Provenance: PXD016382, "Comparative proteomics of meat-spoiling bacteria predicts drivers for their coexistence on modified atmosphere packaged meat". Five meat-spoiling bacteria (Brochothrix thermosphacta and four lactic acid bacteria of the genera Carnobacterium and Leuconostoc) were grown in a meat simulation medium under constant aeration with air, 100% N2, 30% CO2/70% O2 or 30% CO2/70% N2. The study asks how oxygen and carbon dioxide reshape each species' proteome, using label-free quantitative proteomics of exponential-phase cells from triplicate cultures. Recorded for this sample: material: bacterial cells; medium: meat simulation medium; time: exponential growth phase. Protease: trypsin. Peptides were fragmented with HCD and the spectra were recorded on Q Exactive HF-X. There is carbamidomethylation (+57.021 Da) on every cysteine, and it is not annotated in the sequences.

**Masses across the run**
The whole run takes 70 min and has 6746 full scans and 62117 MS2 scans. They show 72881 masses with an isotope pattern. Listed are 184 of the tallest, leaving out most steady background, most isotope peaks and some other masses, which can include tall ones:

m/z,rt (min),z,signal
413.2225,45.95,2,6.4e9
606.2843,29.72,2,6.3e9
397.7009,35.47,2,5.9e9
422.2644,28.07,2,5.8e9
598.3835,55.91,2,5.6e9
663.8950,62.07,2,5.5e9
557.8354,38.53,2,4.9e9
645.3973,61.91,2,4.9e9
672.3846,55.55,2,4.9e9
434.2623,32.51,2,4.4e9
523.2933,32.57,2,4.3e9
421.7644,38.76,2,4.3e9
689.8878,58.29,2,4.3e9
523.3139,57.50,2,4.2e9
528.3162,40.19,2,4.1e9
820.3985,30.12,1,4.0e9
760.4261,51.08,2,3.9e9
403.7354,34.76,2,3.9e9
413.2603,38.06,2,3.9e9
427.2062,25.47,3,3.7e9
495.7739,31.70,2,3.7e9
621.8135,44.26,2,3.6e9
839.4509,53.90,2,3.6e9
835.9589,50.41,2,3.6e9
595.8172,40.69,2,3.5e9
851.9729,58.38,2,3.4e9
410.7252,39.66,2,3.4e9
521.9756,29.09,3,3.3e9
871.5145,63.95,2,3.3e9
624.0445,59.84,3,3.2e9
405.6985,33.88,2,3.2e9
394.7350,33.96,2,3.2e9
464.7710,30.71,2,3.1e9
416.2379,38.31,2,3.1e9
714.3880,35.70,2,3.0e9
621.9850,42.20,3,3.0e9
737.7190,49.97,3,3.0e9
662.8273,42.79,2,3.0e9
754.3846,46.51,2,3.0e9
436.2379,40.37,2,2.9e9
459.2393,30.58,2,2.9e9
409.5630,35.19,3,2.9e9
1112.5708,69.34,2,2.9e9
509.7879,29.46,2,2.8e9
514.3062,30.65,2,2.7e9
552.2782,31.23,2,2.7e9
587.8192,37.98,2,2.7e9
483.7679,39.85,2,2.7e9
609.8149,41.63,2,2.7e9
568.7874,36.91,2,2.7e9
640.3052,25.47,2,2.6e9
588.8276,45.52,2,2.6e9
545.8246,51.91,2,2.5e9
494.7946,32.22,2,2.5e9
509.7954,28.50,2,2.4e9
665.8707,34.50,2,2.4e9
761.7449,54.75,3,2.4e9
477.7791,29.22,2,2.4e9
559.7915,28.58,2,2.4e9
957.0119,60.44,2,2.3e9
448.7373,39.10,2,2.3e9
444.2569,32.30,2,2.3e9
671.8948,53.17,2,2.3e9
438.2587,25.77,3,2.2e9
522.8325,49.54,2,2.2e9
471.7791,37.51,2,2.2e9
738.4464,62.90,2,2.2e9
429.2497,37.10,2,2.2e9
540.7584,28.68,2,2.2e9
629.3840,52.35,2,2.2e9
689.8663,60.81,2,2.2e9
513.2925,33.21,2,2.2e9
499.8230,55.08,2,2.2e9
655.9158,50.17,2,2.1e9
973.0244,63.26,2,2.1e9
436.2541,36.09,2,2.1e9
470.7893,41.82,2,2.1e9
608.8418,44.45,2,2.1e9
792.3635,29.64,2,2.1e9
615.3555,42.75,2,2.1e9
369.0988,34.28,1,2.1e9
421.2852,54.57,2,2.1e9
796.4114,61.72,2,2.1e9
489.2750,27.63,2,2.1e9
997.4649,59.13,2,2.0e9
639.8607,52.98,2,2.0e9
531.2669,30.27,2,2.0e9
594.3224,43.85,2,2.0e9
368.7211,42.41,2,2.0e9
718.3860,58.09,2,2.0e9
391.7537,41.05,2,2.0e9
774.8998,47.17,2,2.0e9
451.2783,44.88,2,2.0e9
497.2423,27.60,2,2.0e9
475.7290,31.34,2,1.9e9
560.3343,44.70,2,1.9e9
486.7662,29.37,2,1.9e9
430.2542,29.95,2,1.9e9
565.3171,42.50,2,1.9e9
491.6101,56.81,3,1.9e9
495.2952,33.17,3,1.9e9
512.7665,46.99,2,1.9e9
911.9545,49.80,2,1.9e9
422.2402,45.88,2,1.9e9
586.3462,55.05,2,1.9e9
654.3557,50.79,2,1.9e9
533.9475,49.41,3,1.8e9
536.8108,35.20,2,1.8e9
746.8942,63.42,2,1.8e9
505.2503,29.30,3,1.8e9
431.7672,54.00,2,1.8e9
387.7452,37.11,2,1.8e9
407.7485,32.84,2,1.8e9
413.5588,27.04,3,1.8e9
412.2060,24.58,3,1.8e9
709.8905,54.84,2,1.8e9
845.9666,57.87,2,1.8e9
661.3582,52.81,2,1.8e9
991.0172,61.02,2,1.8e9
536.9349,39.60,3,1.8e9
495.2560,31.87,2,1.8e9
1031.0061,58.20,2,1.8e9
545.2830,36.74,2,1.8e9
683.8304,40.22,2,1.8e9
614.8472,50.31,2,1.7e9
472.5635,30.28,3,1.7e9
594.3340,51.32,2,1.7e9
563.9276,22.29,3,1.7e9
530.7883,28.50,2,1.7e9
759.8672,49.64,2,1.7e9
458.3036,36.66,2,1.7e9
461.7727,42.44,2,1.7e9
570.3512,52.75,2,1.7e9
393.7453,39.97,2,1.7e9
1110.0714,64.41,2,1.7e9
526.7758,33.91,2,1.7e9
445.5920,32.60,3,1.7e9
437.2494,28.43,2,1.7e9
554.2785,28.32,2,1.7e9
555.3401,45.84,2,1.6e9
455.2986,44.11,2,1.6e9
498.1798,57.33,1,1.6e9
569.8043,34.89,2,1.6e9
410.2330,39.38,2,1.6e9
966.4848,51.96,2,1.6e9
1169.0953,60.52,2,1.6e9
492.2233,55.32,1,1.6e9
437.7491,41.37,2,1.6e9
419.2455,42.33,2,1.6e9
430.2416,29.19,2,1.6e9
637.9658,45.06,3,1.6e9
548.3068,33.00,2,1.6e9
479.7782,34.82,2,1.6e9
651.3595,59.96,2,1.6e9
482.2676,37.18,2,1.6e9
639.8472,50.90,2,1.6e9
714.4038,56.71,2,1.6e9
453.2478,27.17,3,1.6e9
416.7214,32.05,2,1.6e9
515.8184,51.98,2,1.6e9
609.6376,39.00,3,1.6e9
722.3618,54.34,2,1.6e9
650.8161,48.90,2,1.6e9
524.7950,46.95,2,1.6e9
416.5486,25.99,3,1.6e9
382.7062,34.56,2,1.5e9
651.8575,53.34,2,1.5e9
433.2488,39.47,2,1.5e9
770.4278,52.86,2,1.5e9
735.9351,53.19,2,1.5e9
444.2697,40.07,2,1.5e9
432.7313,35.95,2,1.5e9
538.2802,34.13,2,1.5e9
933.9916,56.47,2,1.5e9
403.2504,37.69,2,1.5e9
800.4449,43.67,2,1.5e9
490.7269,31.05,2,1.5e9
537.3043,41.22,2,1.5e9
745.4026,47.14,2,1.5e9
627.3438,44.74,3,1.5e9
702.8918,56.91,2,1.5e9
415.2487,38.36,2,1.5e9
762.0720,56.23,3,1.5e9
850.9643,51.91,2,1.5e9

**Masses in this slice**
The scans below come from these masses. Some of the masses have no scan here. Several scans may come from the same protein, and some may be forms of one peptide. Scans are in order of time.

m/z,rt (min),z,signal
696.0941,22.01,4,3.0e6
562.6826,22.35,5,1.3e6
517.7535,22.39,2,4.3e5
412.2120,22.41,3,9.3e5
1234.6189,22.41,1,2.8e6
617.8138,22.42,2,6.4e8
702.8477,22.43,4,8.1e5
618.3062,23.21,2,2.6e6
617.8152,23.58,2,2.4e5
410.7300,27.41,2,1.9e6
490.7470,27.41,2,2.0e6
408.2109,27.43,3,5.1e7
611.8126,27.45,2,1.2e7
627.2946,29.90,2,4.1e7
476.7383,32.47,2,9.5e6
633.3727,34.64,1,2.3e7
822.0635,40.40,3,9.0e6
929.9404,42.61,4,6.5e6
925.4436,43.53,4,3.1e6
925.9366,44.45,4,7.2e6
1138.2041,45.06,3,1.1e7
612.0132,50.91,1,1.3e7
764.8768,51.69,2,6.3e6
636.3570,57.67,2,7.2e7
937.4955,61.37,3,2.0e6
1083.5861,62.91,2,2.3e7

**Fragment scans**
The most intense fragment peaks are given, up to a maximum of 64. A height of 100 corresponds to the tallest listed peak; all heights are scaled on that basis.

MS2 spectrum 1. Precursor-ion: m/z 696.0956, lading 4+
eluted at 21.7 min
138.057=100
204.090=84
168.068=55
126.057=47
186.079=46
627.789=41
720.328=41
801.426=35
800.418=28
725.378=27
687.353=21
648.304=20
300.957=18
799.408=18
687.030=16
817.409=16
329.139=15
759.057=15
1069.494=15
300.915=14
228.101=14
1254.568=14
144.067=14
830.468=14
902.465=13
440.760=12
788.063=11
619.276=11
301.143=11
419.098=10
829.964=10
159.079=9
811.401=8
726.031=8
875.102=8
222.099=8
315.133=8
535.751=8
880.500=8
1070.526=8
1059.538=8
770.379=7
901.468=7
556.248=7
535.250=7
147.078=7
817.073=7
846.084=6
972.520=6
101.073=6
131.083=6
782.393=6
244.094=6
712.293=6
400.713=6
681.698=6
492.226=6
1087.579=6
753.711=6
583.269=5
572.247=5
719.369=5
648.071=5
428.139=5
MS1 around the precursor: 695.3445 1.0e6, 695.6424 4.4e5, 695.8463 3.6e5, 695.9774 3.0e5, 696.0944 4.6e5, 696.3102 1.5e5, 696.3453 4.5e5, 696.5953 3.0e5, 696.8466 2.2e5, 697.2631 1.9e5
Peak labels:
m/z 880.500: y8
m/z 440.760: y8²⁺
m/z 829.964: y16²⁺
m/z 159.079: b2
m/z 228.101: b3-H2O
m/z 315.133: b4-H2O
m/z 131.083: a2
m/z 830.468: y16²⁺ isotope
Likeliest peptide: ASSSSSTN[Deamidated]GNGGNGGGRPPKEPATNPPRK selected as M+1 [20%]; else ASSSSSTNGN[Deamidated]GGNGGGRPPKEPATNPPRK selected as M+1 [20%]; else ASSSSSTNGNGGN[Deamidated]GGGRPPKEPATNPPRK selected as M+1 [15%]; else something unlisted [45%]

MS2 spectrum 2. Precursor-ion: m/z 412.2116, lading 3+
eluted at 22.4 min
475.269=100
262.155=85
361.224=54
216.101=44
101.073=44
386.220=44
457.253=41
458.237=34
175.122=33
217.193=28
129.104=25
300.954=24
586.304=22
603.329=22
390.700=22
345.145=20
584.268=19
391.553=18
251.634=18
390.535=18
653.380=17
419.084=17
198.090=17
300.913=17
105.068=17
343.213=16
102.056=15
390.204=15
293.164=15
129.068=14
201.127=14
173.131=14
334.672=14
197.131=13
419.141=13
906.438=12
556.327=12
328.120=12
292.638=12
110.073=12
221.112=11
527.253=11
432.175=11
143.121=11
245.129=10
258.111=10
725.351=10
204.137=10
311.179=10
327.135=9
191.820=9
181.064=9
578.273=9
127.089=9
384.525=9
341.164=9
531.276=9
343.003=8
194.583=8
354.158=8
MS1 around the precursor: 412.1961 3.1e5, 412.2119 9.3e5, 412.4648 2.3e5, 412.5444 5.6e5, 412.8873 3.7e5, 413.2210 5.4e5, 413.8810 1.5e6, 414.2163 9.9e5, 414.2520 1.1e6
Peak labels:
m/z 175.122: y1
m/z 262.155: y2
m/z 361.224: y3
m/z 475.269: y4
m/z 603.329: y5
m/z 906.438: y8
m/z 201.127: b2
m/z 245.129: y2-NH3
m/z 343.213: y3-H2O
m/z 457.253: y4-H2O
m/z 458.237: y4-NH3
m/z 586.304: y5-NH3
m/z 293.164: y5-H2O²⁺
m/z 311.179: b3-H2O
m/z 527.253: b5-H2O
m/z 173.131: a2
m/z 198.090: SQ-H2O internal
m/z 216.101: SQ internal
m/z 258.111: QE internal
m/z 327.135: SQE-H2O internal
m/z 345.145: SQE internal
m/z 432.175: SQES internal
m/z 101.073: immonium Q
m/z 102.056: immonium E
Likeliest peptide: ISQESSQNVSR [99%]

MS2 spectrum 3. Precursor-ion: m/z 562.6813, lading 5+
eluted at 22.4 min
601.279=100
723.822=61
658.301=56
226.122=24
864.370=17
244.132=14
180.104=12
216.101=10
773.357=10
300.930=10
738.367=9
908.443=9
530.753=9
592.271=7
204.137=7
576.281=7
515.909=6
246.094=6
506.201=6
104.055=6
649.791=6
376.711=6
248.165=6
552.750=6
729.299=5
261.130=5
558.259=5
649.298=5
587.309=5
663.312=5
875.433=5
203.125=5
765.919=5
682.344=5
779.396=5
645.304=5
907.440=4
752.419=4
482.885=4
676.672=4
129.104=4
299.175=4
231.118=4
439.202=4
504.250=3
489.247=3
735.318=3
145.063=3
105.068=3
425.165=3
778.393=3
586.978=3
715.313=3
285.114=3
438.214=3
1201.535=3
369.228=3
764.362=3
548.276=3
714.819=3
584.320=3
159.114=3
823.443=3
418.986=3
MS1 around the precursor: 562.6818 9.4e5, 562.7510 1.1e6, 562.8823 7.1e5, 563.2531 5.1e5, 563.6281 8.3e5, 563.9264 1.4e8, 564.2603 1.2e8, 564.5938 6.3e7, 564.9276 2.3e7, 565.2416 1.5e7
Peak labels:
m/z 369.228: y3
m/z 584.320: y5
m/z 752.419: y7
m/z 376.711: y7²⁺
m/z 765.919: y15²⁺
m/z 823.443: y16²⁺
m/z 587.309: y18³⁺
m/z 682.344: y21³⁺
m/z 489.247: b5
m/z 576.281: b6
m/z 663.312: b7
m/z 764.362: b8
m/z 645.304: b7-H2O
Likeliest peptide: RASSSSSTNGNGGN[Deamidated]GGGRPPKEPATNPPR selected as M+1 [50%]; else RASSSSSTNGN[Deamidated]GGNGGGRPPKEPATNPPR selected as M+1 [20%]; else RASSSSSTN[Deamidated]GNGGNGGGRPPKEPATNPPR selected as M+1 [20%]

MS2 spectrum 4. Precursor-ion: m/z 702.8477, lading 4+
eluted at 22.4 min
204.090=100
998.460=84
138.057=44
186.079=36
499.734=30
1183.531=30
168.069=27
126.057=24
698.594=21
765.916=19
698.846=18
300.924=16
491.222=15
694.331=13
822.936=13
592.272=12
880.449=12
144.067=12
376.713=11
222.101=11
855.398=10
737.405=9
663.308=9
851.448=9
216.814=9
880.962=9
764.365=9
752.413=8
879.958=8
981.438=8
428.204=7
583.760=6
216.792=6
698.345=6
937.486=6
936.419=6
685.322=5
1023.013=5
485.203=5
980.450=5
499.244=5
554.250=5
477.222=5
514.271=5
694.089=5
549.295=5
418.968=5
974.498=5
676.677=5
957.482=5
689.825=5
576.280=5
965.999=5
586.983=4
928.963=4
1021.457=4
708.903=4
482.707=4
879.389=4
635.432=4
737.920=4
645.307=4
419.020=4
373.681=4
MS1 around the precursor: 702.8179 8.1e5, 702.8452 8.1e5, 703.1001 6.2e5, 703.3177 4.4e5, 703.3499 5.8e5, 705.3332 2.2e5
Peak labels:
m/z 752.413: y7
m/z 376.713: y7²⁺
m/z 708.903: y13²⁺
m/z 737.405: y14²⁺
m/z 765.916: y15²⁺
m/z 822.936: y16²⁺
m/z 851.448: y17²⁺
m/z 879.958: y18²⁺
m/z 586.983: y18³⁺
m/z 1023.013: y21²⁺
m/z 576.280: b6
m/z 663.308: b7
m/z 764.365: b8
m/z 879.389: b9
m/z 936.419: b10
m/z 554.250: b12²⁺
m/z 645.307: b7-H2O
m/z 373.681: b8-H2O²⁺
m/z 698.345: parent-H2O⁴⁺
m/z 698.594: parent-NH3⁴⁺
m/z 698.846: parent-NH3⁴⁺ isotope
Likeliest peptide: RASSSSSTN[Deamidated]GNGGNGGGRPPKEPATNPPR [80%]; else RASSSSSTNGN[Deamidated]GGNGGGRPPKEPATNPPR [5%]
Too few site-determining ions to place the modification firmly.

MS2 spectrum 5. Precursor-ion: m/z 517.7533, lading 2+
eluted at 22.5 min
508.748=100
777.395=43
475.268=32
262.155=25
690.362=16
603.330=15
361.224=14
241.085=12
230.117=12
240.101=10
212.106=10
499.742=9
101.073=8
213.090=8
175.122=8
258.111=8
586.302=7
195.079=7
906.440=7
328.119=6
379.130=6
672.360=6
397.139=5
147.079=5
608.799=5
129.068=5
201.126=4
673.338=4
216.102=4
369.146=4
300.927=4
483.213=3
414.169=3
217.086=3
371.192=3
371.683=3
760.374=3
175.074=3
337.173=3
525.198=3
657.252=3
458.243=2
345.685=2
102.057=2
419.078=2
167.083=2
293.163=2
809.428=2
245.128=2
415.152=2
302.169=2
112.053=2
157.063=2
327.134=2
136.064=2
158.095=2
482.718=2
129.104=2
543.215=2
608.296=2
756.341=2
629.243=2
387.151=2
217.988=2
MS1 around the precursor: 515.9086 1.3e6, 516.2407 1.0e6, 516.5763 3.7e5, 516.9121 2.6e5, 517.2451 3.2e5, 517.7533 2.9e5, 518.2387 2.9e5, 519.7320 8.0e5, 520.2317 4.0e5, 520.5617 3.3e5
Against scan 2, this peptide measures about 200.12 Da lighter. The two peak together, so the shorter may have broken off the longer in the ion source. Recurring here: scan 2's y1, y2, y3, y4, y5 and y8.
Peak labels:
m/z 175.122: y1
m/z 262.155: y2
m/z 361.224: y3
m/z 475.268: y4
m/z 603.330: y5
m/z 302.169: y5²⁺
m/z 690.362: y6
m/z 345.685: y6²⁺
m/z 777.395: y7
m/z 906.440: y8
m/z 258.111: b2
m/z 158.095: y1-NH3
m/z 245.128: y2-NH3
m/z 458.243: y4-NH3
m/z 586.302: y5-NH3
m/z 293.163: y5-H2O²⁺
m/z 673.338: y6-NH3
m/z 337.173: y6-NH3²⁺
m/z 760.374: y7-NH3
m/z 240.101: b2-H2O
m/z 241.085: b2-NH3
m/z 327.134: b3-H2O
m/z 328.119: b3-NH3
m/z 414.169: b4-H2O
m/z 415.152: b4-NH3
m/z 543.215: b5-NH3
m/z 657.252: b6-NH3
m/z 101.073: a1
m/z 230.117: a2
m/z 508.748: parent-H2O²⁺
m/z 147.079: SS-CO internal
m/z 157.063: SS-H2O internal
m/z 175.074: SS internal
m/z 216.102: SQ internal
m/z 217.086: ES internal
m/z 102.057: immonium E
Likeliest peptide: QESSQNVSR [99%]

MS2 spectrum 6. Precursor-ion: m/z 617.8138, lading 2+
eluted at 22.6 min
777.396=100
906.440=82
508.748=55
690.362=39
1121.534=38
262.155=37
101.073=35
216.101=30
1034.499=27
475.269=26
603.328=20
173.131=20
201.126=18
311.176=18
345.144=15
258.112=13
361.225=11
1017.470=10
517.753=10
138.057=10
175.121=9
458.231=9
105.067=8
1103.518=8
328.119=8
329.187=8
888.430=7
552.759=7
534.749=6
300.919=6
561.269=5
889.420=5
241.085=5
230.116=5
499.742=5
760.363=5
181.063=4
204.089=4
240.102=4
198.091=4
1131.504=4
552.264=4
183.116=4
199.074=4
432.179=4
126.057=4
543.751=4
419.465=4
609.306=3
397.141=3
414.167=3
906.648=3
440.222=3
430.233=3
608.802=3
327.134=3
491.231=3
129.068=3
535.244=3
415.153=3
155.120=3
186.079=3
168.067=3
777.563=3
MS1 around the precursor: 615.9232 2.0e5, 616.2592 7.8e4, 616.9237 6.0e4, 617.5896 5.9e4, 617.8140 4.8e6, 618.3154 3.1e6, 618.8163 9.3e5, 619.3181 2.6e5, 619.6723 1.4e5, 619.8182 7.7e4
The same neutral mass as scan 2, at another charge and at about the same time. The peaks in common include that scan's b2, y1, y2, y3, y4, y5 and y8.
Peak labels:
m/z 175.121: y1
m/z 262.155: y2
m/z 361.225: y3
m/z 475.269: y4
m/z 603.328: y5
m/z 690.362: y6
m/z 777.396: y7
m/z 906.440: y8
m/z 1034.499: y9
m/z 517.753: y9²⁺
m/z 1121.534: y10
m/z 561.269: y10²⁺
m/z 201.126: b2
m/z 329.187: b3
m/z 458.231: b4
m/z 760.363: y7-NH3
m/z 888.430: y8-H2O
m/z 889.420: y8-NH3
m/z 1017.470: y9-NH3
m/z 508.748: y9-H2O²⁺
m/z 1103.518: y10-H2O
m/z 552.264: y10-H2O²⁺
m/z 552.759: y10-NH3²⁺
m/z 183.116: b2-H2O
m/z 311.176: b3-H2O
m/z 440.222: b4-H2O
m/z 173.131: a2
m/z 430.233: a4
m/z 608.802: parent-H2O²⁺
m/z 198.091: SQ-H2O internal
m/z 216.101: SQ internal
m/z 230.116: QE-CO internal
m/z 240.102: QE-H2O internal
m/z 258.112: QE internal
m/z 327.134: SQE-H2O internal
m/z 345.144: SQE internal
m/z 432.179: SQES internal
m/z 101.073: immonium Q
m/z 609.306: parent-H2O²⁺ isotope
Likeliest peptide: ISQESSQNVSR [99%]

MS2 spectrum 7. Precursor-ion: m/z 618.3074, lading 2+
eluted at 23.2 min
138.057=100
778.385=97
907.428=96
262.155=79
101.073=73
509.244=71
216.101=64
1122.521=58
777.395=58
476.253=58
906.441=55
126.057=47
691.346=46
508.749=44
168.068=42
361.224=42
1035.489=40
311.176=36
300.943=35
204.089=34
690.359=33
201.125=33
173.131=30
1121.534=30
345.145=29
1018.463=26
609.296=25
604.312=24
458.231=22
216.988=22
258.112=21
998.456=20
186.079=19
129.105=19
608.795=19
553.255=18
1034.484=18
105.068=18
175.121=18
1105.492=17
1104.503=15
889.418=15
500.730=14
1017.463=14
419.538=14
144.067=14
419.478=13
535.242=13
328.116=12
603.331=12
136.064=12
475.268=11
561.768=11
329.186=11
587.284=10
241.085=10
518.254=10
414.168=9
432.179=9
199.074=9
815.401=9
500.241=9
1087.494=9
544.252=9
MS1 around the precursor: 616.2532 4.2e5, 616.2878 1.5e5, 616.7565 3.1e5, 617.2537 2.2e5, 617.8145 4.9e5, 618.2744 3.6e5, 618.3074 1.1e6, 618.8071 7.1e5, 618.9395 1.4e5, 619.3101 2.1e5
Compared with scan 6, this peptide measures about 0.99 Da heavier. Recurring here: that scan's b2, b3, b4, y1, y2 and y3. Shifted by that mass: that scan's y4 to 476.253, y5 to 604.312, y6 to 691.346, y7 to 778.385, y8 to 907.428.
Peak labels:
m/z 175.121: y1
m/z 262.155: y2
m/z 361.224: y3
m/z 476.253: y4
m/z 604.312: y5
m/z 691.346: y6
m/z 778.385: y7
m/z 907.428: y8
m/z 1035.489: y9
m/z 1122.521: y10
m/z 561.768: y10²⁺
m/z 201.125: b2
m/z 329.186: b3
m/z 458.231: b4
m/z 587.284: y5-NH3
m/z 889.418: y8-H2O
m/z 1017.463: y9-H2O
m/z 1018.463: y9-NH3
m/z 509.244: y9-H2O²⁺
m/z 1104.503: y10-H2O
m/z 1105.492: y10-NH3
m/z 553.255: y10-NH3²⁺
m/z 311.176: b3-H2O
m/z 173.131: a2
m/z 609.296: parent-H2O²⁺
m/z 345.145: SQE internal
m/z 432.179: SQES internal
m/z 101.073: immonium Q
Likeliest peptide: ISQESSQN[Deamidated]VSR [98%]

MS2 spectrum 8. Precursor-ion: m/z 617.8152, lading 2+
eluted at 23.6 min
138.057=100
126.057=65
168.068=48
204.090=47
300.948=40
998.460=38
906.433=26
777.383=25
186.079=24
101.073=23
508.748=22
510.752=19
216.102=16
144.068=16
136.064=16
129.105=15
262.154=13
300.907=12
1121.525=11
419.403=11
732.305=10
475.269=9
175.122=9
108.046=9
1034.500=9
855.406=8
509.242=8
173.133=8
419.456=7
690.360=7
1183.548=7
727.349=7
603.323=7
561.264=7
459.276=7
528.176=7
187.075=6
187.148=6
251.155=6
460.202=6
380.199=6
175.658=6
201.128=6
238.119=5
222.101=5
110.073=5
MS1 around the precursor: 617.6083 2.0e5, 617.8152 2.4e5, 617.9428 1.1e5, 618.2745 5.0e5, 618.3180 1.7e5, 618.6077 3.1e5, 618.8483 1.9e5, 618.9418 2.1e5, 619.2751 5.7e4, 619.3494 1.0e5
The same precursor as scan 6. Shared peaks include scan 6's y4, y5, y6, y7, y8, y9, y10 and y10²⁺.
Peak labels:
m/z 175.122: y1
m/z 262.154: y2
m/z 475.269: y4
m/z 603.323: y5
m/z 690.360: y6
m/z 777.383: y7
m/z 906.433: y8
m/z 1034.500: y9
m/z 1121.525: y10
m/z 561.264: y10²⁺
m/z 201.128: b2
m/z 380.199: y7-H2O²⁺
m/z 508.748: y9-H2O²⁺
m/z 509.242: y9-NH3²⁺
m/z 173.133: a2
m/z 101.073: immonium Q
Likeliest peptide: ISQESSQNVSR [99%]

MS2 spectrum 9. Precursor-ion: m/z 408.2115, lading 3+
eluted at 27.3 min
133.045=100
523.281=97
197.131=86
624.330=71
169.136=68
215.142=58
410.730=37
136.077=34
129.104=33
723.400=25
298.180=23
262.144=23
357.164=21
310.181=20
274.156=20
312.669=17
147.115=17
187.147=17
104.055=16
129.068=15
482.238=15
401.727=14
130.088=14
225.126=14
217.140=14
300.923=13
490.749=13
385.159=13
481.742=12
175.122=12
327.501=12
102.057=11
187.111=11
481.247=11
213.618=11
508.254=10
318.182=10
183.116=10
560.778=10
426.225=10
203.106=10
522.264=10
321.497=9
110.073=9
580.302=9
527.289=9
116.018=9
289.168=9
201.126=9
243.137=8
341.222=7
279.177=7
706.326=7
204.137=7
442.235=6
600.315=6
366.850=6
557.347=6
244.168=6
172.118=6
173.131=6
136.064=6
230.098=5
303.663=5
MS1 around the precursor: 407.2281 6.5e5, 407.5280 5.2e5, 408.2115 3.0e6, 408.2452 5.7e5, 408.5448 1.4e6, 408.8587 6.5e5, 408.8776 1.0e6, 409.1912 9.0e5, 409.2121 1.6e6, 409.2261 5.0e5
Peak labels:
m/z 175.122: y1
m/z 289.168: y2
m/z 426.225: y3
m/z 213.618: y3²⁺
m/z 523.281: y4
m/z 262.144: y4²⁺
m/z 624.330: y5
m/z 312.669: y5²⁺
m/z 723.400: y6
m/z 410.730: y7²⁺
m/z 274.156: y7³⁺
m/z 490.749: y8²⁺
m/z 327.501: y8³⁺
m/z 243.137: b2
m/z 303.663: y5-H2O²⁺
m/z 401.727: y7-H2O²⁺
m/z 481.742: y8-H2O²⁺
m/z 482.238: y8-NH3²⁺
m/z 225.126: b2-H2O
m/z 385.159: b3-H2O
m/z 102.057: a1
m/z 215.142: a2
m/z 298.180: PVT internal
m/z 357.164: CPV internal
m/z 110.073: immonium H
m/z 133.045: immonium C(cam)
Likeliest peptide: EICPVTPHNR [99%]

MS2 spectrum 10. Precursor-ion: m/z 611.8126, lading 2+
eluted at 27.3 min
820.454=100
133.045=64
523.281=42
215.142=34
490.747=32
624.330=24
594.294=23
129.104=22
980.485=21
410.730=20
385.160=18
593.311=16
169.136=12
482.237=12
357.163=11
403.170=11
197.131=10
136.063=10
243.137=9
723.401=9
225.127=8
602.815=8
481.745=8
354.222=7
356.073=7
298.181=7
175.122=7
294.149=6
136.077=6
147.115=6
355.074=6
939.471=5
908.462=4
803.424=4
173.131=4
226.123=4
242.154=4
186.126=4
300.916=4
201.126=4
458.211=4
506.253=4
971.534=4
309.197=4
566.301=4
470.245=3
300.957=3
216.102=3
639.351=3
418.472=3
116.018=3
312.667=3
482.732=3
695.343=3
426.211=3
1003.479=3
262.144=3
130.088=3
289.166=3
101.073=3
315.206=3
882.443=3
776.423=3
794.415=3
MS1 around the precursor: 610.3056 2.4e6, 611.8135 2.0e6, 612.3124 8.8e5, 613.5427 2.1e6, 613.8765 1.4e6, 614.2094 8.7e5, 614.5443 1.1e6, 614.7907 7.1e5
Same neutral mass as scan 9, at another charge and at about the same time. Shared peaks include that scan's y1, y2, y4, y5, y5²⁺, y6, y7²⁺ and y8²⁺.
Peak labels:
m/z 175.122: y1
m/z 289.166: y2
m/z 523.281: y4
m/z 624.330: y5
m/z 312.667: y5²⁺
m/z 723.401: y6
m/z 820.454: y7
m/z 410.730: y7²⁺
m/z 980.485: y8
m/z 490.747: y8²⁺
m/z 243.137: b2
m/z 403.170: b3
m/z 506.253: y4-NH3
m/z 803.424: y7-NH3
m/z 481.745: y8-H2O²⁺
m/z 482.237: y8-NH3²⁺
m/z 225.127: b2-H2O
m/z 385.160: b3-H2O
m/z 215.142: a2
m/z 169.136: PV-CO internal
m/z 173.131: VT-CO internal
m/z 197.131: PV internal
m/z 201.126: VT internal
m/z 298.181: PVT internal
m/z 357.163: CPV internal
m/z 458.211: CPVT internal
m/z 133.045: immonium C(cam)
Likeliest peptide: EICPVTPHNR [99%]

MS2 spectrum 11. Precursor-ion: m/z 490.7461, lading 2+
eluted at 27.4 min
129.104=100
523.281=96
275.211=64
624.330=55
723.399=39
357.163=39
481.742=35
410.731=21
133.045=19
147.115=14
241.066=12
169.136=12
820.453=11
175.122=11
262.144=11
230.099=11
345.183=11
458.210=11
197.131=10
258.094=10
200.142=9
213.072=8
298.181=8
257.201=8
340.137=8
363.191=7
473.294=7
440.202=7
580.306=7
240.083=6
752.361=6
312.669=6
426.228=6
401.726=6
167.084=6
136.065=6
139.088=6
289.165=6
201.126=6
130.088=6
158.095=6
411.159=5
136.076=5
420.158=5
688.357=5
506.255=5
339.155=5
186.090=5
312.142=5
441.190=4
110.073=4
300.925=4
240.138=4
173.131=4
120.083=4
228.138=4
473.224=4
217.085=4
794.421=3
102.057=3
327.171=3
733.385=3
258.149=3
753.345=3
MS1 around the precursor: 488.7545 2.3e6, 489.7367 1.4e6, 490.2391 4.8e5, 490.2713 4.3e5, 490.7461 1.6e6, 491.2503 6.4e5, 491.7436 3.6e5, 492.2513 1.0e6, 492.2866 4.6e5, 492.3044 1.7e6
Against scan 10, the neutral mass is about 242.13 Da lighter. The peaks in common include scan 10's y1, y2, y4, y5, y5²⁺, y6, y7 and y7²⁺.
Peak labels:
m/z 175.122: y1
m/z 289.165: y2
m/z 426.228: y3
m/z 523.281: y4
m/z 262.144: y4²⁺
m/z 624.330: y5
m/z 312.669: y5²⁺
m/z 723.399: y6
m/z 820.453: y7
m/z 410.731: y7²⁺
m/z 258.094: b2
m/z 357.163: b3
m/z 458.210: b4
m/z 158.095: y1-NH3
m/z 506.255: y4-NH3
m/z 401.726: y7-H2O²⁺
m/z 240.083: b2-H2O
m/z 339.155: b3-H2O
m/z 440.202: b4-H2O
m/z 133.045: a1
m/z 230.099: a2
m/z 481.742: parent-H2O²⁺
m/z 169.136: PV-CO internal
m/z 173.131: VT-CO internal
m/z 197.131: PV internal
m/z 201.126: VT internal
m/z 298.181: PVT internal
m/z 110.073: immonium H
Likeliest peptide: CPVTPHNR [99%]

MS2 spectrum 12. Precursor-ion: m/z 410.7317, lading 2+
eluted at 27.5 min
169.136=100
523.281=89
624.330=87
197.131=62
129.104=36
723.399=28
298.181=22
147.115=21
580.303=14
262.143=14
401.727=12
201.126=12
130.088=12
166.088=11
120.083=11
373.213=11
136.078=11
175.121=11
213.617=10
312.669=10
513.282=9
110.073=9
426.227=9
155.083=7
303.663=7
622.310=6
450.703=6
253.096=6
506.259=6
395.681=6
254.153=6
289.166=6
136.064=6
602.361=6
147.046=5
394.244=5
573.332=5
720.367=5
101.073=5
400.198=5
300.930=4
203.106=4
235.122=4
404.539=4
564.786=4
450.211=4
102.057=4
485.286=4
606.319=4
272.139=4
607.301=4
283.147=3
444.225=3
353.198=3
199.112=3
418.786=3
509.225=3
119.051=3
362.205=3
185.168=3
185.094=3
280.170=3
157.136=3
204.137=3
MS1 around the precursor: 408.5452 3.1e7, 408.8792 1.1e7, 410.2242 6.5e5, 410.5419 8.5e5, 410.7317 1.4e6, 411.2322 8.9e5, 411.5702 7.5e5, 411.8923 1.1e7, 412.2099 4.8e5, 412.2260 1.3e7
Against scan 11, this peptide measures about 160.03 Da lighter. The two peak together, so the shorter may have broken off the longer in the ion source. Recurring here: scan 11's y1, y2, y3, y4, y4²⁺, y5, y5²⁺ and y6. Moved by the same mass: that scan's b3 to 197.131 (b2 here), b4 to 298.181 (b3 here).
Peak labels:
m/z 175.121: y1
m/z 289.166: y2
m/z 426.227: y3
m/z 523.281: y4
m/z 262.143: y4²⁺
m/z 624.330: y5
m/z 312.669: y5²⁺
m/z 723.399: y6
m/z 362.205: y6²⁺
m/z 197.131: b2
m/z 298.181: b3
m/z 272.139: y2-NH3
m/z 506.259: y4-NH3
m/z 606.319: y5-H2O
m/z 607.301: y5-NH3
m/z 303.663: y5-H2O²⁺
m/z 353.198: y6-H2O²⁺
m/z 280.170: b3-H2O
m/z 169.136: a2
m/z 401.727: parent-H2O²⁺
m/z 199.112: TP internal
m/z 201.126: VT internal
m/z 235.122: PH internal
m/z 110.073: immonium H
Likeliest peptide: PVTPHNR [99%]

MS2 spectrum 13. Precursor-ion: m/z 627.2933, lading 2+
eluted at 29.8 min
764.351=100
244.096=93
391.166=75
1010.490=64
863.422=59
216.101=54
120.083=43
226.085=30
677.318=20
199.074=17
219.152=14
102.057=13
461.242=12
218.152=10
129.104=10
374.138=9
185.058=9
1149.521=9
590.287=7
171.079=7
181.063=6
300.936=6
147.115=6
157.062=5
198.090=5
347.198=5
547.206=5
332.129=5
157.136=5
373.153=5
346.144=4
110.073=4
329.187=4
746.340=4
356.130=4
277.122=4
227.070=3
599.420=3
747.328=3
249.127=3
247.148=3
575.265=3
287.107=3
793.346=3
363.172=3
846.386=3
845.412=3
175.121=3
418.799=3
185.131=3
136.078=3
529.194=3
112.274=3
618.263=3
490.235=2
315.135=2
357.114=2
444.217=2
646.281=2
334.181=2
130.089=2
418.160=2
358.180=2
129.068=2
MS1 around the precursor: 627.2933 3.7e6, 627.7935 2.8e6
Peak labels:
m/z 147.115: y1
m/z 218.152: y2
m/z 347.198: y3
m/z 461.242: y4
m/z 590.287: y5
m/z 677.318: y6
m/z 764.351: y7
m/z 863.422: y8
m/z 1010.490: y9
m/z 244.096: b2
m/z 391.166: b3
m/z 490.235: b4
m/z 793.346: b7
m/z 129.104: y1-H2O
m/z 130.089: y1-NH3
m/z 329.187: y3-H2O
m/z 444.217: y4-NH3
m/z 746.340: y7-H2O
m/z 747.328: y7-NH3
m/z 845.412: y8-H2O
m/z 226.085: b2-H2O
m/z 227.070: b2-NH3
m/z 373.153: b3-H2O
m/z 374.138: b3-NH3
m/z 216.101: a2
m/z 363.172: a3
m/z 219.152: FV-CO internal
m/z 247.148: FV internal
m/z 249.127: EF-CO internal
m/z 277.122: EF internal
m/z 315.135: NEA internal
m/z 334.181: FVS internal
m/z 418.160: SSEN internal
m/z 102.057: immonium E
m/z 120.083: immonium F
Likeliest peptide: NEFVSSENEAK [99%]

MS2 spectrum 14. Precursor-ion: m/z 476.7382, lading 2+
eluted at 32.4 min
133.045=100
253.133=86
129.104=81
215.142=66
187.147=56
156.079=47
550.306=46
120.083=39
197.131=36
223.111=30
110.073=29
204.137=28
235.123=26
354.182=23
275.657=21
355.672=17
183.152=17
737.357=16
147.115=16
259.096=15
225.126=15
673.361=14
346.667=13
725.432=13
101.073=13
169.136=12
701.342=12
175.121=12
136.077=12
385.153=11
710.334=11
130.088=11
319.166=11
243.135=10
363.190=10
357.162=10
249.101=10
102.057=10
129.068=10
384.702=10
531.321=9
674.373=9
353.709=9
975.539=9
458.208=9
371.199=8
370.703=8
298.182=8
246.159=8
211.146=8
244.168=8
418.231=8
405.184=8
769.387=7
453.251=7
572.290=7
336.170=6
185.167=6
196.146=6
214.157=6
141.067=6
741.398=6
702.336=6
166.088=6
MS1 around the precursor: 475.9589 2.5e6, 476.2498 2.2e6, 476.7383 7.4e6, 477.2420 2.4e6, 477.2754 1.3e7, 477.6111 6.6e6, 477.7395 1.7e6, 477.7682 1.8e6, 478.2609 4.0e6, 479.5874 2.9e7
Against scan 10, this peptide measures about 270.15 Da lighter. The peaks in common include that scan's b2. Moved by the same mass, divided by the ion's charge: scan 10's y4 to 253.133 (y2 here), y5 to 354.182 (y3 here), y6 to 453.251 (y4 here), y7 to 550.306 (y5 here), y7²⁺ to 275.657 (y5²⁺ here).
Peak labels:
m/z 156.079: y1
m/z 253.133: y2
m/z 354.182: y3
m/z 453.251: y4
m/z 550.306: y5
m/z 275.657: y5²⁺
m/z 710.334: y6
m/z 355.672: y6²⁺
m/z 243.135: b2
m/z 235.123: y2-H2O
m/z 336.170: y3-H2O
m/z 346.667: y6-H2O²⁺
m/z 225.126: b2-H2O
m/z 102.057: a1
m/z 215.142: a2
m/z 298.182: PVT internal
m/z 357.162: CPV internal
m/z 110.073: immonium H
m/z 133.045: immonium C(cam)
Likeliest peptide: EICPVTPH [99%]

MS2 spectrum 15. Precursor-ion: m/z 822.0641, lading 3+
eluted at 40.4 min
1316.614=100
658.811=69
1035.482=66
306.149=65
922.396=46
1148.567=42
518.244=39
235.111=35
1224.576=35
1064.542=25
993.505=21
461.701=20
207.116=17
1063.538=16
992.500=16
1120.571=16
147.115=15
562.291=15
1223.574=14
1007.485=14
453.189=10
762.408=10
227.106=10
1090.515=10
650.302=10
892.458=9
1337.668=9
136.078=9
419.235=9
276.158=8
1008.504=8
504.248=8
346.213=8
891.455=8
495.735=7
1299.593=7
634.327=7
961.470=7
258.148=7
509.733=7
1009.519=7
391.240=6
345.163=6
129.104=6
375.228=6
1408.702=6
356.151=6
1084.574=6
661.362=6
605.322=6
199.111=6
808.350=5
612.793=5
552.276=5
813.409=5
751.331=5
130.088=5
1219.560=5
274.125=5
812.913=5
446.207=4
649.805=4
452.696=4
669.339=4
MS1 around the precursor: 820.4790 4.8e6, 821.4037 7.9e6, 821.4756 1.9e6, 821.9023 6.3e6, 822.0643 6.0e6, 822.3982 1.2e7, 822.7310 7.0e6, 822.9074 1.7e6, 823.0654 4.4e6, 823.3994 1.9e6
Peak labels:
m/z 147.115: y1
m/z 276.158: y2
m/z 375.228: y3
m/z 605.322: y5
m/z 961.470: y8
m/z 1090.515: y9
m/z 1219.560: y10
m/z 1316.614: y11
m/z 658.811: y11²⁺
m/z 1007.485: y18²⁺
m/z 751.331: b6
m/z 808.350: b7
m/z 922.396: b8
m/z 461.701: b8²⁺
m/z 1035.482: b9
m/z 518.244: b9²⁺
m/z 1148.567: b10
m/z 129.104: y1-H2O
m/z 130.088: y1-NH3
m/z 258.148: y2-H2O
m/z 1299.593: y11-NH3
m/z 649.805: y11-H2O²⁺
m/z 650.302: y11-NH3²⁺
m/z 452.696: b8-H2O²⁺
m/z 453.189: b8-NH3²⁺
m/z 509.733: b9-NH3²⁺
m/z 1120.571: a10
m/z 199.111: PE-CO internal
m/z 227.106: PE internal
m/z 356.151: PEE internal
m/z 136.078: immonium Y
Likeliest peptide: MRYDANGNLIPEENNQTEVEK [99%]
Probable co-eluting peptide: AYALCATETVSEAQK (2+, m/z 821.40): b2 235.111, b3 306.149, y3 346.213, b4 419.235, y5 562.291, y6 661.362, y7 762.408, y8 891.455, y9 992.500, y10 1063.538, y11 1223.574

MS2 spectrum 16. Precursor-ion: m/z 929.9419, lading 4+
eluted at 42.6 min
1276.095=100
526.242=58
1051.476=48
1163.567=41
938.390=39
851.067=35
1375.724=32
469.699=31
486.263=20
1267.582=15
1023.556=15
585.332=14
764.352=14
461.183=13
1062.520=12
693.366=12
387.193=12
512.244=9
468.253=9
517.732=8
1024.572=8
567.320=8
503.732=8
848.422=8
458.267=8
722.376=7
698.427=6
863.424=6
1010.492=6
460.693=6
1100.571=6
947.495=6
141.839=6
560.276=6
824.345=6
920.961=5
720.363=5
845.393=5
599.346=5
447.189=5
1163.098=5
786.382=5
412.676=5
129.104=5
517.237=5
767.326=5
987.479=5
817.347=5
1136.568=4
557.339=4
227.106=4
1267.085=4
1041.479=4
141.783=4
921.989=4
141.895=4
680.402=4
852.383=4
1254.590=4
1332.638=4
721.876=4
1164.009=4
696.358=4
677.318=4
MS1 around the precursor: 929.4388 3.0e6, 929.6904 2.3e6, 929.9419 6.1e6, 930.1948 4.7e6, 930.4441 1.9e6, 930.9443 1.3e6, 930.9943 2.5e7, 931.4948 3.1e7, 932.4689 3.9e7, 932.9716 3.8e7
Peak labels:
m/z 677.318: y6
m/z 764.352: y7
m/z 863.424: y8
m/z 1010.492: y9
m/z 1276.095: y22²⁺
m/z 851.067: y22³⁺
m/z 1332.638: y23²⁺
m/z 767.326: b6
m/z 824.345: b7
m/z 412.676: b7²⁺
m/z 938.390: b8
m/z 469.699: b8²⁺
m/z 1051.476: b9
m/z 526.242: b9²⁺
m/z 129.104: y1-H2O
m/z 1267.085: y22-H2O²⁺
m/z 1267.582: y22-NH3²⁺
m/z 460.693: b8-H2O²⁺
m/z 461.183: b8-NH3²⁺
m/z 987.479: b9-CH4SO
m/z 517.237: b9-H2O²⁺
m/z 517.732: b9-NH3²⁺
m/z 227.106: PE internal
m/z 486.263: EVEK internal
Likeliest peptide: M[Oxidation]RYDANGNLIPEENNQTEVEKNEFVSSENEAK selected as M+2 [90%]

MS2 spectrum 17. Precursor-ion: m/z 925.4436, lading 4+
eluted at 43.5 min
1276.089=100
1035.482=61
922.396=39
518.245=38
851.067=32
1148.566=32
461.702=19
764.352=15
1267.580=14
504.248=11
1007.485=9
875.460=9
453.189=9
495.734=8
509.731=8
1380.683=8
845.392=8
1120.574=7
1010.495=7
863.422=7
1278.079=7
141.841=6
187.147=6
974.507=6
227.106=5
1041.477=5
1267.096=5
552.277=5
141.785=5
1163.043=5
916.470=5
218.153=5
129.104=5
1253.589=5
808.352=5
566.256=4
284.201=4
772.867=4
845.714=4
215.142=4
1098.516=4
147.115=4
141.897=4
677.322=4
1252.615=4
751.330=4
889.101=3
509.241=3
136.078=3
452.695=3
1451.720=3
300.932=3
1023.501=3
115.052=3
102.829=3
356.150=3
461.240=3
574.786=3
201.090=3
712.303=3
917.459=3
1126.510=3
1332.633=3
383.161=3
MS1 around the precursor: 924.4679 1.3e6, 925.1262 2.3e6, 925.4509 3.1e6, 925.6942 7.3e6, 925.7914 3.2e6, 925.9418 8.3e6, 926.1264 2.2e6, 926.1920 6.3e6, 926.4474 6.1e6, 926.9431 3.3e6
Against scan 15, the neutral mass is about 1234.57 Da heavier. Recurring here: scan 15's b6, b7, b8, b8²⁺, b9, b9²⁺, b10 and y1. Shifted by that mass, divided by the ion's charge: scan 15's y11²⁺ to 1276.089 (y22²⁺ here).
Peak labels:
m/z 147.115: y1
m/z 218.153: y2
m/z 461.240: y4
m/z 677.322: y6
m/z 764.352: y7
m/z 863.422: y8
m/z 1010.495: y9
m/z 1253.589: y11
m/z 504.248: y13³⁺
m/z 1098.516: y19²⁺
m/z 1163.043: y20²⁺
m/z 1276.089: y22²⁺
m/z 851.067: y22³⁺
m/z 1332.633: y23²⁺
m/z 751.330: b6
m/z 808.352: b7
m/z 922.396: b8
m/z 461.702: b8²⁺
m/z 1035.482: b9
m/z 518.245: b9²⁺
m/z 1148.566: b10
m/z 574.786: b10²⁺
m/z 129.104: y1-H2O
m/z 1267.096: y22-H2O²⁺
m/z 1267.580: y22-NH3²⁺
m/z 452.695: b8-H2O²⁺
m/z 453.189: b8-NH3²⁺
m/z 509.241: b9-H2O²⁺
m/z 509.731: b9-NH3²⁺
m/z 1007.485: a9
m/z 1120.574: a10
m/z 201.090: EA internal
m/z 227.106: PE internal
m/z 356.150: PEE internal
m/z 712.303: PEENNQ internal
m/z 136.078: immonium Y
Likeliest peptide: MRYDANGNLIPEENNQTEVEKNEFVSSENEAK [99%]

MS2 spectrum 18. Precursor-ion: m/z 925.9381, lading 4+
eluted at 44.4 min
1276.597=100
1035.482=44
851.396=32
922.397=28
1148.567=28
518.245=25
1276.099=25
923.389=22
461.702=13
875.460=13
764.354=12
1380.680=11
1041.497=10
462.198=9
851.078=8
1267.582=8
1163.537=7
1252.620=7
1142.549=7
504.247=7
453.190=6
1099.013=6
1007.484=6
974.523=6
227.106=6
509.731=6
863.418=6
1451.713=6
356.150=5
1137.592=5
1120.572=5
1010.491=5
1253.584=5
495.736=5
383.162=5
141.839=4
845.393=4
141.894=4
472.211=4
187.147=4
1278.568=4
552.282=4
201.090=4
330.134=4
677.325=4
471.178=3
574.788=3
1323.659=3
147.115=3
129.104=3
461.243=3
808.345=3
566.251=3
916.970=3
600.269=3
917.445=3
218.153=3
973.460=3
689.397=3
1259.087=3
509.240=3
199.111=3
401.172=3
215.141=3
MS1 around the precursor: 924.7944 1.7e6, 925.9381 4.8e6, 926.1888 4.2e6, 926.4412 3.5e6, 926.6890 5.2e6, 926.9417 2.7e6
Peak labels:
m/z 147.115: y1
m/z 218.153: y2
m/z 461.243: y4
m/z 677.325: y6
m/z 764.354: y7
m/z 863.418: y8
m/z 1010.491: y9
m/z 1253.584: y11
m/z 504.247: y13³⁺
m/z 1041.497: y18²⁺
m/z 1099.013: y19²⁺
m/z 1163.537: y20²⁺
m/z 1276.597: y22²⁺
m/z 851.396: y22³⁺
m/z 566.251: b4
m/z 808.345: b7
m/z 922.397: b8
m/z 461.702: b8²⁺
m/z 1035.482: b9
m/z 518.245: b9²⁺
m/z 1148.567: b10
m/z 574.788: b10²⁺
m/z 129.104: y1-H2O
m/z 1267.582: y22-H2O²⁺
m/z 453.190: b8-NH3²⁺
m/z 509.240: b9-H2O²⁺
m/z 509.731: b9-NH3²⁺
m/z 1007.484: a9
m/z 1120.572: a10
m/z 199.111: PE-CO internal
m/z 201.090: EA internal
m/z 227.106: PE internal
m/z 356.150: PEE internal
m/z 471.178: PEEN[Deamidated] internal
Likeliest peptide: MRYDANGNLIPEEN[Deamidated]NQTEVEKNEFVSSENEAK selected as M+1 [75%]; else MRYDANGNLIPEENN[Deamidated]QTEVEKNEFVSSENEAK selected as M+1 [10%]; else something unlisted [15%]

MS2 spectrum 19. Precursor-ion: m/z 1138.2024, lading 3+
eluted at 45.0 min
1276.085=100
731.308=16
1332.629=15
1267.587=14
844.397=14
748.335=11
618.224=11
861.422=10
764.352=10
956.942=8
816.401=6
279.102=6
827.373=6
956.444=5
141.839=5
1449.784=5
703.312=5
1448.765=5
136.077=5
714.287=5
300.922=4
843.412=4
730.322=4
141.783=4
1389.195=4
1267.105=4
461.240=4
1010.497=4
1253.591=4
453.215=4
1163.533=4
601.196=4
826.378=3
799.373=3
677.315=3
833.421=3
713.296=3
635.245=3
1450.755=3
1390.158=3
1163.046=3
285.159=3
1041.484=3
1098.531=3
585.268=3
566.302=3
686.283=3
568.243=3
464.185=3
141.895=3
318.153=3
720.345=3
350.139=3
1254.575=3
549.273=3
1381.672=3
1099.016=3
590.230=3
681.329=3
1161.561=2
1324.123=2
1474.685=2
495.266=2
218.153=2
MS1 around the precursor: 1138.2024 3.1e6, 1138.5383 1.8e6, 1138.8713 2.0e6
Peak labels:
m/z 218.153: y2
m/z 461.240: y4
m/z 677.315: y6
m/z 764.352: y7
m/z 1010.497: y9
m/z 1253.591: y11
m/z 1381.672: y12
m/z 1041.484: y18²⁺
m/z 1098.531: y19²⁺
m/z 1163.046: y20²⁺
m/z 1276.085: y22²⁺
m/z 1332.629: y23²⁺
m/z 1389.195: y24²⁺
m/z 1474.685: y26²⁺
m/z 279.102: b2
m/z 350.139: b3
m/z 464.185: b4
m/z 635.245: b6
m/z 748.335: b7
m/z 861.422: b8
m/z 1267.105: y22-H2O²⁺
m/z 1267.587: y22-NH3²⁺
m/z 1324.123: y23-NH3²⁺
m/z 618.224: b6-NH3
m/z 730.322: b7-H2O
m/z 731.308: b7-NH3
m/z 843.412: b8-H2O
m/z 844.397: b8-NH3
m/z 720.345: a7
m/z 833.421: a8
m/z 285.159: GNL internal
m/z 136.077: immonium Y
Likeliest peptide: YDANGNLIPEENNQTEVEKNEFVSSENEAK selected as M+1 [90%]

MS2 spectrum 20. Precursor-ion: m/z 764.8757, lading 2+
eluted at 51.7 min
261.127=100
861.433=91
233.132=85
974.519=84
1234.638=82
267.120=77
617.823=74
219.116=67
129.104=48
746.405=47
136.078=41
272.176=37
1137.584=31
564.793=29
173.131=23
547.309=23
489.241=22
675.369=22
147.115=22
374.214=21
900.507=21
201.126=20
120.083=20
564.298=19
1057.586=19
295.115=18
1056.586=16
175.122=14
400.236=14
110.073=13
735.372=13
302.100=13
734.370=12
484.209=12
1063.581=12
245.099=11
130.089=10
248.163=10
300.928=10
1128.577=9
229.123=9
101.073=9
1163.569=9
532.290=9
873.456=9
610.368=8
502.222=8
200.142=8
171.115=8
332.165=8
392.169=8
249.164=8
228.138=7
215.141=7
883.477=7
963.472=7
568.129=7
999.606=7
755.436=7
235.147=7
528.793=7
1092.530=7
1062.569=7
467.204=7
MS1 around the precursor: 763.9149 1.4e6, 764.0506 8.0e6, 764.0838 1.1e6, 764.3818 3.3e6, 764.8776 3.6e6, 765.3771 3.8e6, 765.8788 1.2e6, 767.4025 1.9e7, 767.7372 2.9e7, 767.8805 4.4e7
Peak labels:
m/z 175.122: y1
m/z 272.176: y2
m/z 400.236: y3
m/z 547.309: y4
m/z 675.369: y5
m/z 746.405: y6
m/z 861.433: y7
m/z 974.519: y8
m/z 1137.584: y9
m/z 1234.638: y10
m/z 617.823: y10²⁺
m/z 295.115: b2
m/z 392.169: b3
m/z 267.120: a2
m/z 201.126: ID-CO internal
m/z 229.123: ID internal
m/z 233.132: PY-CO internal
m/z 261.127: PY internal
m/z 374.214: PYI internal
m/z 489.241: PYID internal
m/z 101.073: immonium Q
m/z 120.083: immonium F
m/z 136.078: immonium Y
Likeliest peptide: YMPYIDAQFQPR [99%]

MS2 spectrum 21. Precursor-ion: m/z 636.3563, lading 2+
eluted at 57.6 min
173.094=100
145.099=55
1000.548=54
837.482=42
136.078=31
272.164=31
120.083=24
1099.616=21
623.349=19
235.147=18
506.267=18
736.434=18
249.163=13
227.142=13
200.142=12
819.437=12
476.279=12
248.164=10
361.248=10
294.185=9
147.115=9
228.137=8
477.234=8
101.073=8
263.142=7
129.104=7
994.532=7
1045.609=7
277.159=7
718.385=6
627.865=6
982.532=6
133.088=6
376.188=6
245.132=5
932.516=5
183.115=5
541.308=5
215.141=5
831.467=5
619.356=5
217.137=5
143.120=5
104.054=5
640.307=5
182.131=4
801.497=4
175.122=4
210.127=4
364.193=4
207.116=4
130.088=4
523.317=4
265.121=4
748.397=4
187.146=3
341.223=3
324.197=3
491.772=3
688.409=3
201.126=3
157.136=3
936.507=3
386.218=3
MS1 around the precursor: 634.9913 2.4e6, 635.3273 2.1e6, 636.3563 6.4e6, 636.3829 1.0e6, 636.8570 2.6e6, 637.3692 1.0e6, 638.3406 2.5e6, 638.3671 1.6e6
Peak labels:
m/z 147.115: y1
m/z 248.164: y2
m/z 361.248: y3
m/z 476.279: y4
m/z 623.349: y5
m/z 736.434: y6
m/z 837.482: y7
m/z 1000.548: y8
m/z 1099.616: y9
m/z 173.094: b2
m/z 272.164: b3
m/z 129.104: y1-H2O
m/z 130.088: y1-NH3
m/z 982.532: y8-H2O
m/z 491.772: y8-H2O²⁺
m/z 541.308: y9-H2O²⁺
m/z 145.099: a2
m/z 187.146: TL-CO internal
m/z 215.141: TL internal
m/z 235.147: VY-CO internal
m/z 263.142: VY internal
m/z 265.121: YT internal
m/z 364.193: VYT internal
m/z 120.083: immonium F
m/z 136.078: immonium Y
Likeliest peptide: TAVYTLFDITK [99%]
Probable co-eluting peptide: QVLLAEIPDFK (2+, m/z 636.87): b2 228.137, y2 294.185, b3 341.223, y4 506.267, y5 619.356, y6 748.397, y7 819.437, y8 932.516, y9 1045.609

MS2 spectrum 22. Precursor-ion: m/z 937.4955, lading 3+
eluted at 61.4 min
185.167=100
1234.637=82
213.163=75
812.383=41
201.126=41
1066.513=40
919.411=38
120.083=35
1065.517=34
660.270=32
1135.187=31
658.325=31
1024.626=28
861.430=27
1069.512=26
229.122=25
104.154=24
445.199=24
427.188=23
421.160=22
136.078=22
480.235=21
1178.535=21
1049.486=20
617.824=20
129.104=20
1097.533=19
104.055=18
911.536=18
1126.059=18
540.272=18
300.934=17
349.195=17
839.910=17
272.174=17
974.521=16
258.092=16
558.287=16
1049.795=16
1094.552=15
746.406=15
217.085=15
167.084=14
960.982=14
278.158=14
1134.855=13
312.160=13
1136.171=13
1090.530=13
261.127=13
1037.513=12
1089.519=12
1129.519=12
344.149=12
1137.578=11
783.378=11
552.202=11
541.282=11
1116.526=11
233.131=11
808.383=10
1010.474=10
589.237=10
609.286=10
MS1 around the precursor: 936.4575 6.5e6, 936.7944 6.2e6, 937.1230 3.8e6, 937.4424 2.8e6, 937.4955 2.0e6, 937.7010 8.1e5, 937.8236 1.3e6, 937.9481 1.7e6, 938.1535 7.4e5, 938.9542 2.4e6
Peak labels:
m/z 272.174: y2
m/z 746.406: y6
m/z 861.430: y7
m/z 974.521: y8
m/z 1137.578: y9
m/z 1234.637: y10
m/z 617.824: y10²⁺
m/z 911.536: b8
m/z 1024.626: b9
m/z 1097.533: y18-NH3²⁺
m/z 421.160: PCY internal
m/z 552.202: PCYM internal
m/z 104.055: immonium M
m/z 120.083: immonium F
m/z 136.078: immonium Y
Likeliest peptide: IKEDIVNVIPCYMPYIDAQFQPR selected as M+1 [90%]

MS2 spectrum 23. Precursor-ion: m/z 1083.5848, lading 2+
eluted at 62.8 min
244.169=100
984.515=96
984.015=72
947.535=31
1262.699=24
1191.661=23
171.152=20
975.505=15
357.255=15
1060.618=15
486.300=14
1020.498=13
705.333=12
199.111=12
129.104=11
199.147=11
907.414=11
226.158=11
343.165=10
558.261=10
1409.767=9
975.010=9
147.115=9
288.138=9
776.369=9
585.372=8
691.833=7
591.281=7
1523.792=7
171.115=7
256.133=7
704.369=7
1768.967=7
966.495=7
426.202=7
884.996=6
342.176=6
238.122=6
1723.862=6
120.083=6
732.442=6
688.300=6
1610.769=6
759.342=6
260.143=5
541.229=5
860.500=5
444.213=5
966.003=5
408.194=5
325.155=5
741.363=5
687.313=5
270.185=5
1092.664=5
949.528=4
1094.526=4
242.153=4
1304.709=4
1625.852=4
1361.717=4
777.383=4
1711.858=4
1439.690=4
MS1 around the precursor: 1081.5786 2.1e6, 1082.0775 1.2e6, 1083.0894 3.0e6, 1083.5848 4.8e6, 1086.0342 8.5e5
Peak labels:
m/z 147.115: y1
m/z 244.169: y2
m/z 357.255: y3
m/z 486.300: y4
m/z 585.372: y5
m/z 732.442: y6
m/z 860.500: y7
m/z 947.535: y8
m/z 1060.618: y9
m/z 1191.661: y10
m/z 1262.699: y11
m/z 1409.767: y12
m/z 984.015: y18²⁺
m/z 199.147: b2
m/z 129.104: y1-H2O
m/z 226.158: y2-H2O
m/z 975.010: y18-H2O²⁺
m/z 975.505: y18-NH3²⁺
m/z 171.152: a2
m/z 171.115: PT-CO internal
m/z 199.111: PT internal
m/z 238.122: PTG-H2O internal
m/z 256.133: PTG internal
m/z 343.165: PTGS internal
m/z 444.213: PTGST internal
m/z 558.261: PTGSTN internal
m/z 120.083: immonium F
m/z 984.515: y18²⁺ isotope
Likeliest peptide: VVPTGSTNFAMISQFVEIPK selected as M+1 [95%]; else VVPTGSTN[Deamidated]FAMISQFVEIPK [5%]
A deamidated peptide is hard to tell from a heavier isotope of the unmodified one.

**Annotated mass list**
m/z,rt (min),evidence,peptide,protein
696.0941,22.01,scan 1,ASSSSSTN[Deamidated]GNGGNGGGRPPKEPATNPPRK selected as M+1 (only a guess),"Serine protease (A0A2R8A4C0), if the peptide is right"
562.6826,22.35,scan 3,RASSSSSTNGNGGN[Deamidated]GGGRPPKEPATNPPR selected as M+1 (uncertain),Serine protease (A0A2R8A4C0)
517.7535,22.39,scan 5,QESSQNVSR,Serine protease (A0A2R8A4C0)
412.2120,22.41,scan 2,ISQESSQNVSR,Serine protease (A0A2R8A4C0)
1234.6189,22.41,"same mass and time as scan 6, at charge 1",ISQESSQNVSR,Serine protease (A0A2R8A4C0)
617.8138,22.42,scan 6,ISQESSQNVSR,Serine protease (A0A2R8A4C0)
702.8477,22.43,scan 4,RASSSSSTN[Deamidated]GNGGNGGGRPPKEPATNPPR (site uncertain),Serine protease (A0A2R8A4C0)
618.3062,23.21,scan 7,ISQESSQN[Deamidated]VSR,Serine protease (A0A2R8A4C0)
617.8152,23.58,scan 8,ISQESSQNVSR,Serine protease (A0A2R8A4C0)
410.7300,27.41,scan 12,PVTPHNR,Oleate hydratase (A0A7Z8G3I6)
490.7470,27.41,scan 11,CPVTPHNR,Oleate hydratase (A0A7Z8G3I6)
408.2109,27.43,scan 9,EICPVTPHNR,Oleate hydratase (A0A7Z8G3I6)
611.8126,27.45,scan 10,EICPVTPHNR,Oleate hydratase (A0A7Z8G3I6)
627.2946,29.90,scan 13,NEFVSSENEAK,Serine protease (A0A2R8A4C0)
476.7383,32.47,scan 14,EICPVTPH,Oleate hydratase (A0A7Z8G3I6)
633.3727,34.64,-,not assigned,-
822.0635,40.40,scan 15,MRYDANGNLIPEENNQTEVEK,Serine protease (A0A2R8A4C0)
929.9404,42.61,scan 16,M[Oxidation]RYDANGNLIPEENNQTEVEKNEFVSSENEAK selected as M+2,Serine protease (A0A2R8A4C0)
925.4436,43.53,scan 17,MRYDANGNLIPEENNQTEVEKNEFVSSENEAK,Serine protease (A0A2R8A4C0)
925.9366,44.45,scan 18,MRYDANGNLIPEEN[Deamidated]NQTEVEKNEFVSSENEAK selected as M+1 (uncertain),Serine protease (A0A2R8A4C0)
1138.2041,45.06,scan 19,YDANGNLIPEENNQTEVEKNEFVSSENEAK selected as M+1,Serine protease (A0A2R8A4C0)
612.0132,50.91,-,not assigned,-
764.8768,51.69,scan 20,YMPYIDAQFQPR,Oleate hydratase (A0A7Z8G3I6)
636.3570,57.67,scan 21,TAVYTLFDITK,Oleate hydratase (A0A7Z8G3I6)
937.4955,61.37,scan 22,IKEDIVNVIPCYMPYIDAQFQPR selected as M+1,Oleate hydratase (A0A7Z8G3I6)
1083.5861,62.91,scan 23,VVPTGSTNFAMISQFVEIPK selected as M+1,Oleate hydratase (A0A7Z8G3I6)

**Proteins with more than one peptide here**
- Scans 2, 3, 4, 5, 6, 7, 8, 13, 15, 16, 17, 18 and 19: 7 peptides of Serine protease (CKN69_02795, A0A2R8A4C0). These scans cover residues 1-43 and 52-80 of its 477 residues. Scan 1 may belong here too.
- Scans 9, 10, 11, 12, 14, 20, 21, 22 and 23: 8 peptides of Oleate hydratase (CKN69_12290, A0A7Z8G3I6). These scans cover residues 467-489, 497-516 and 531-551 of its 565 residues.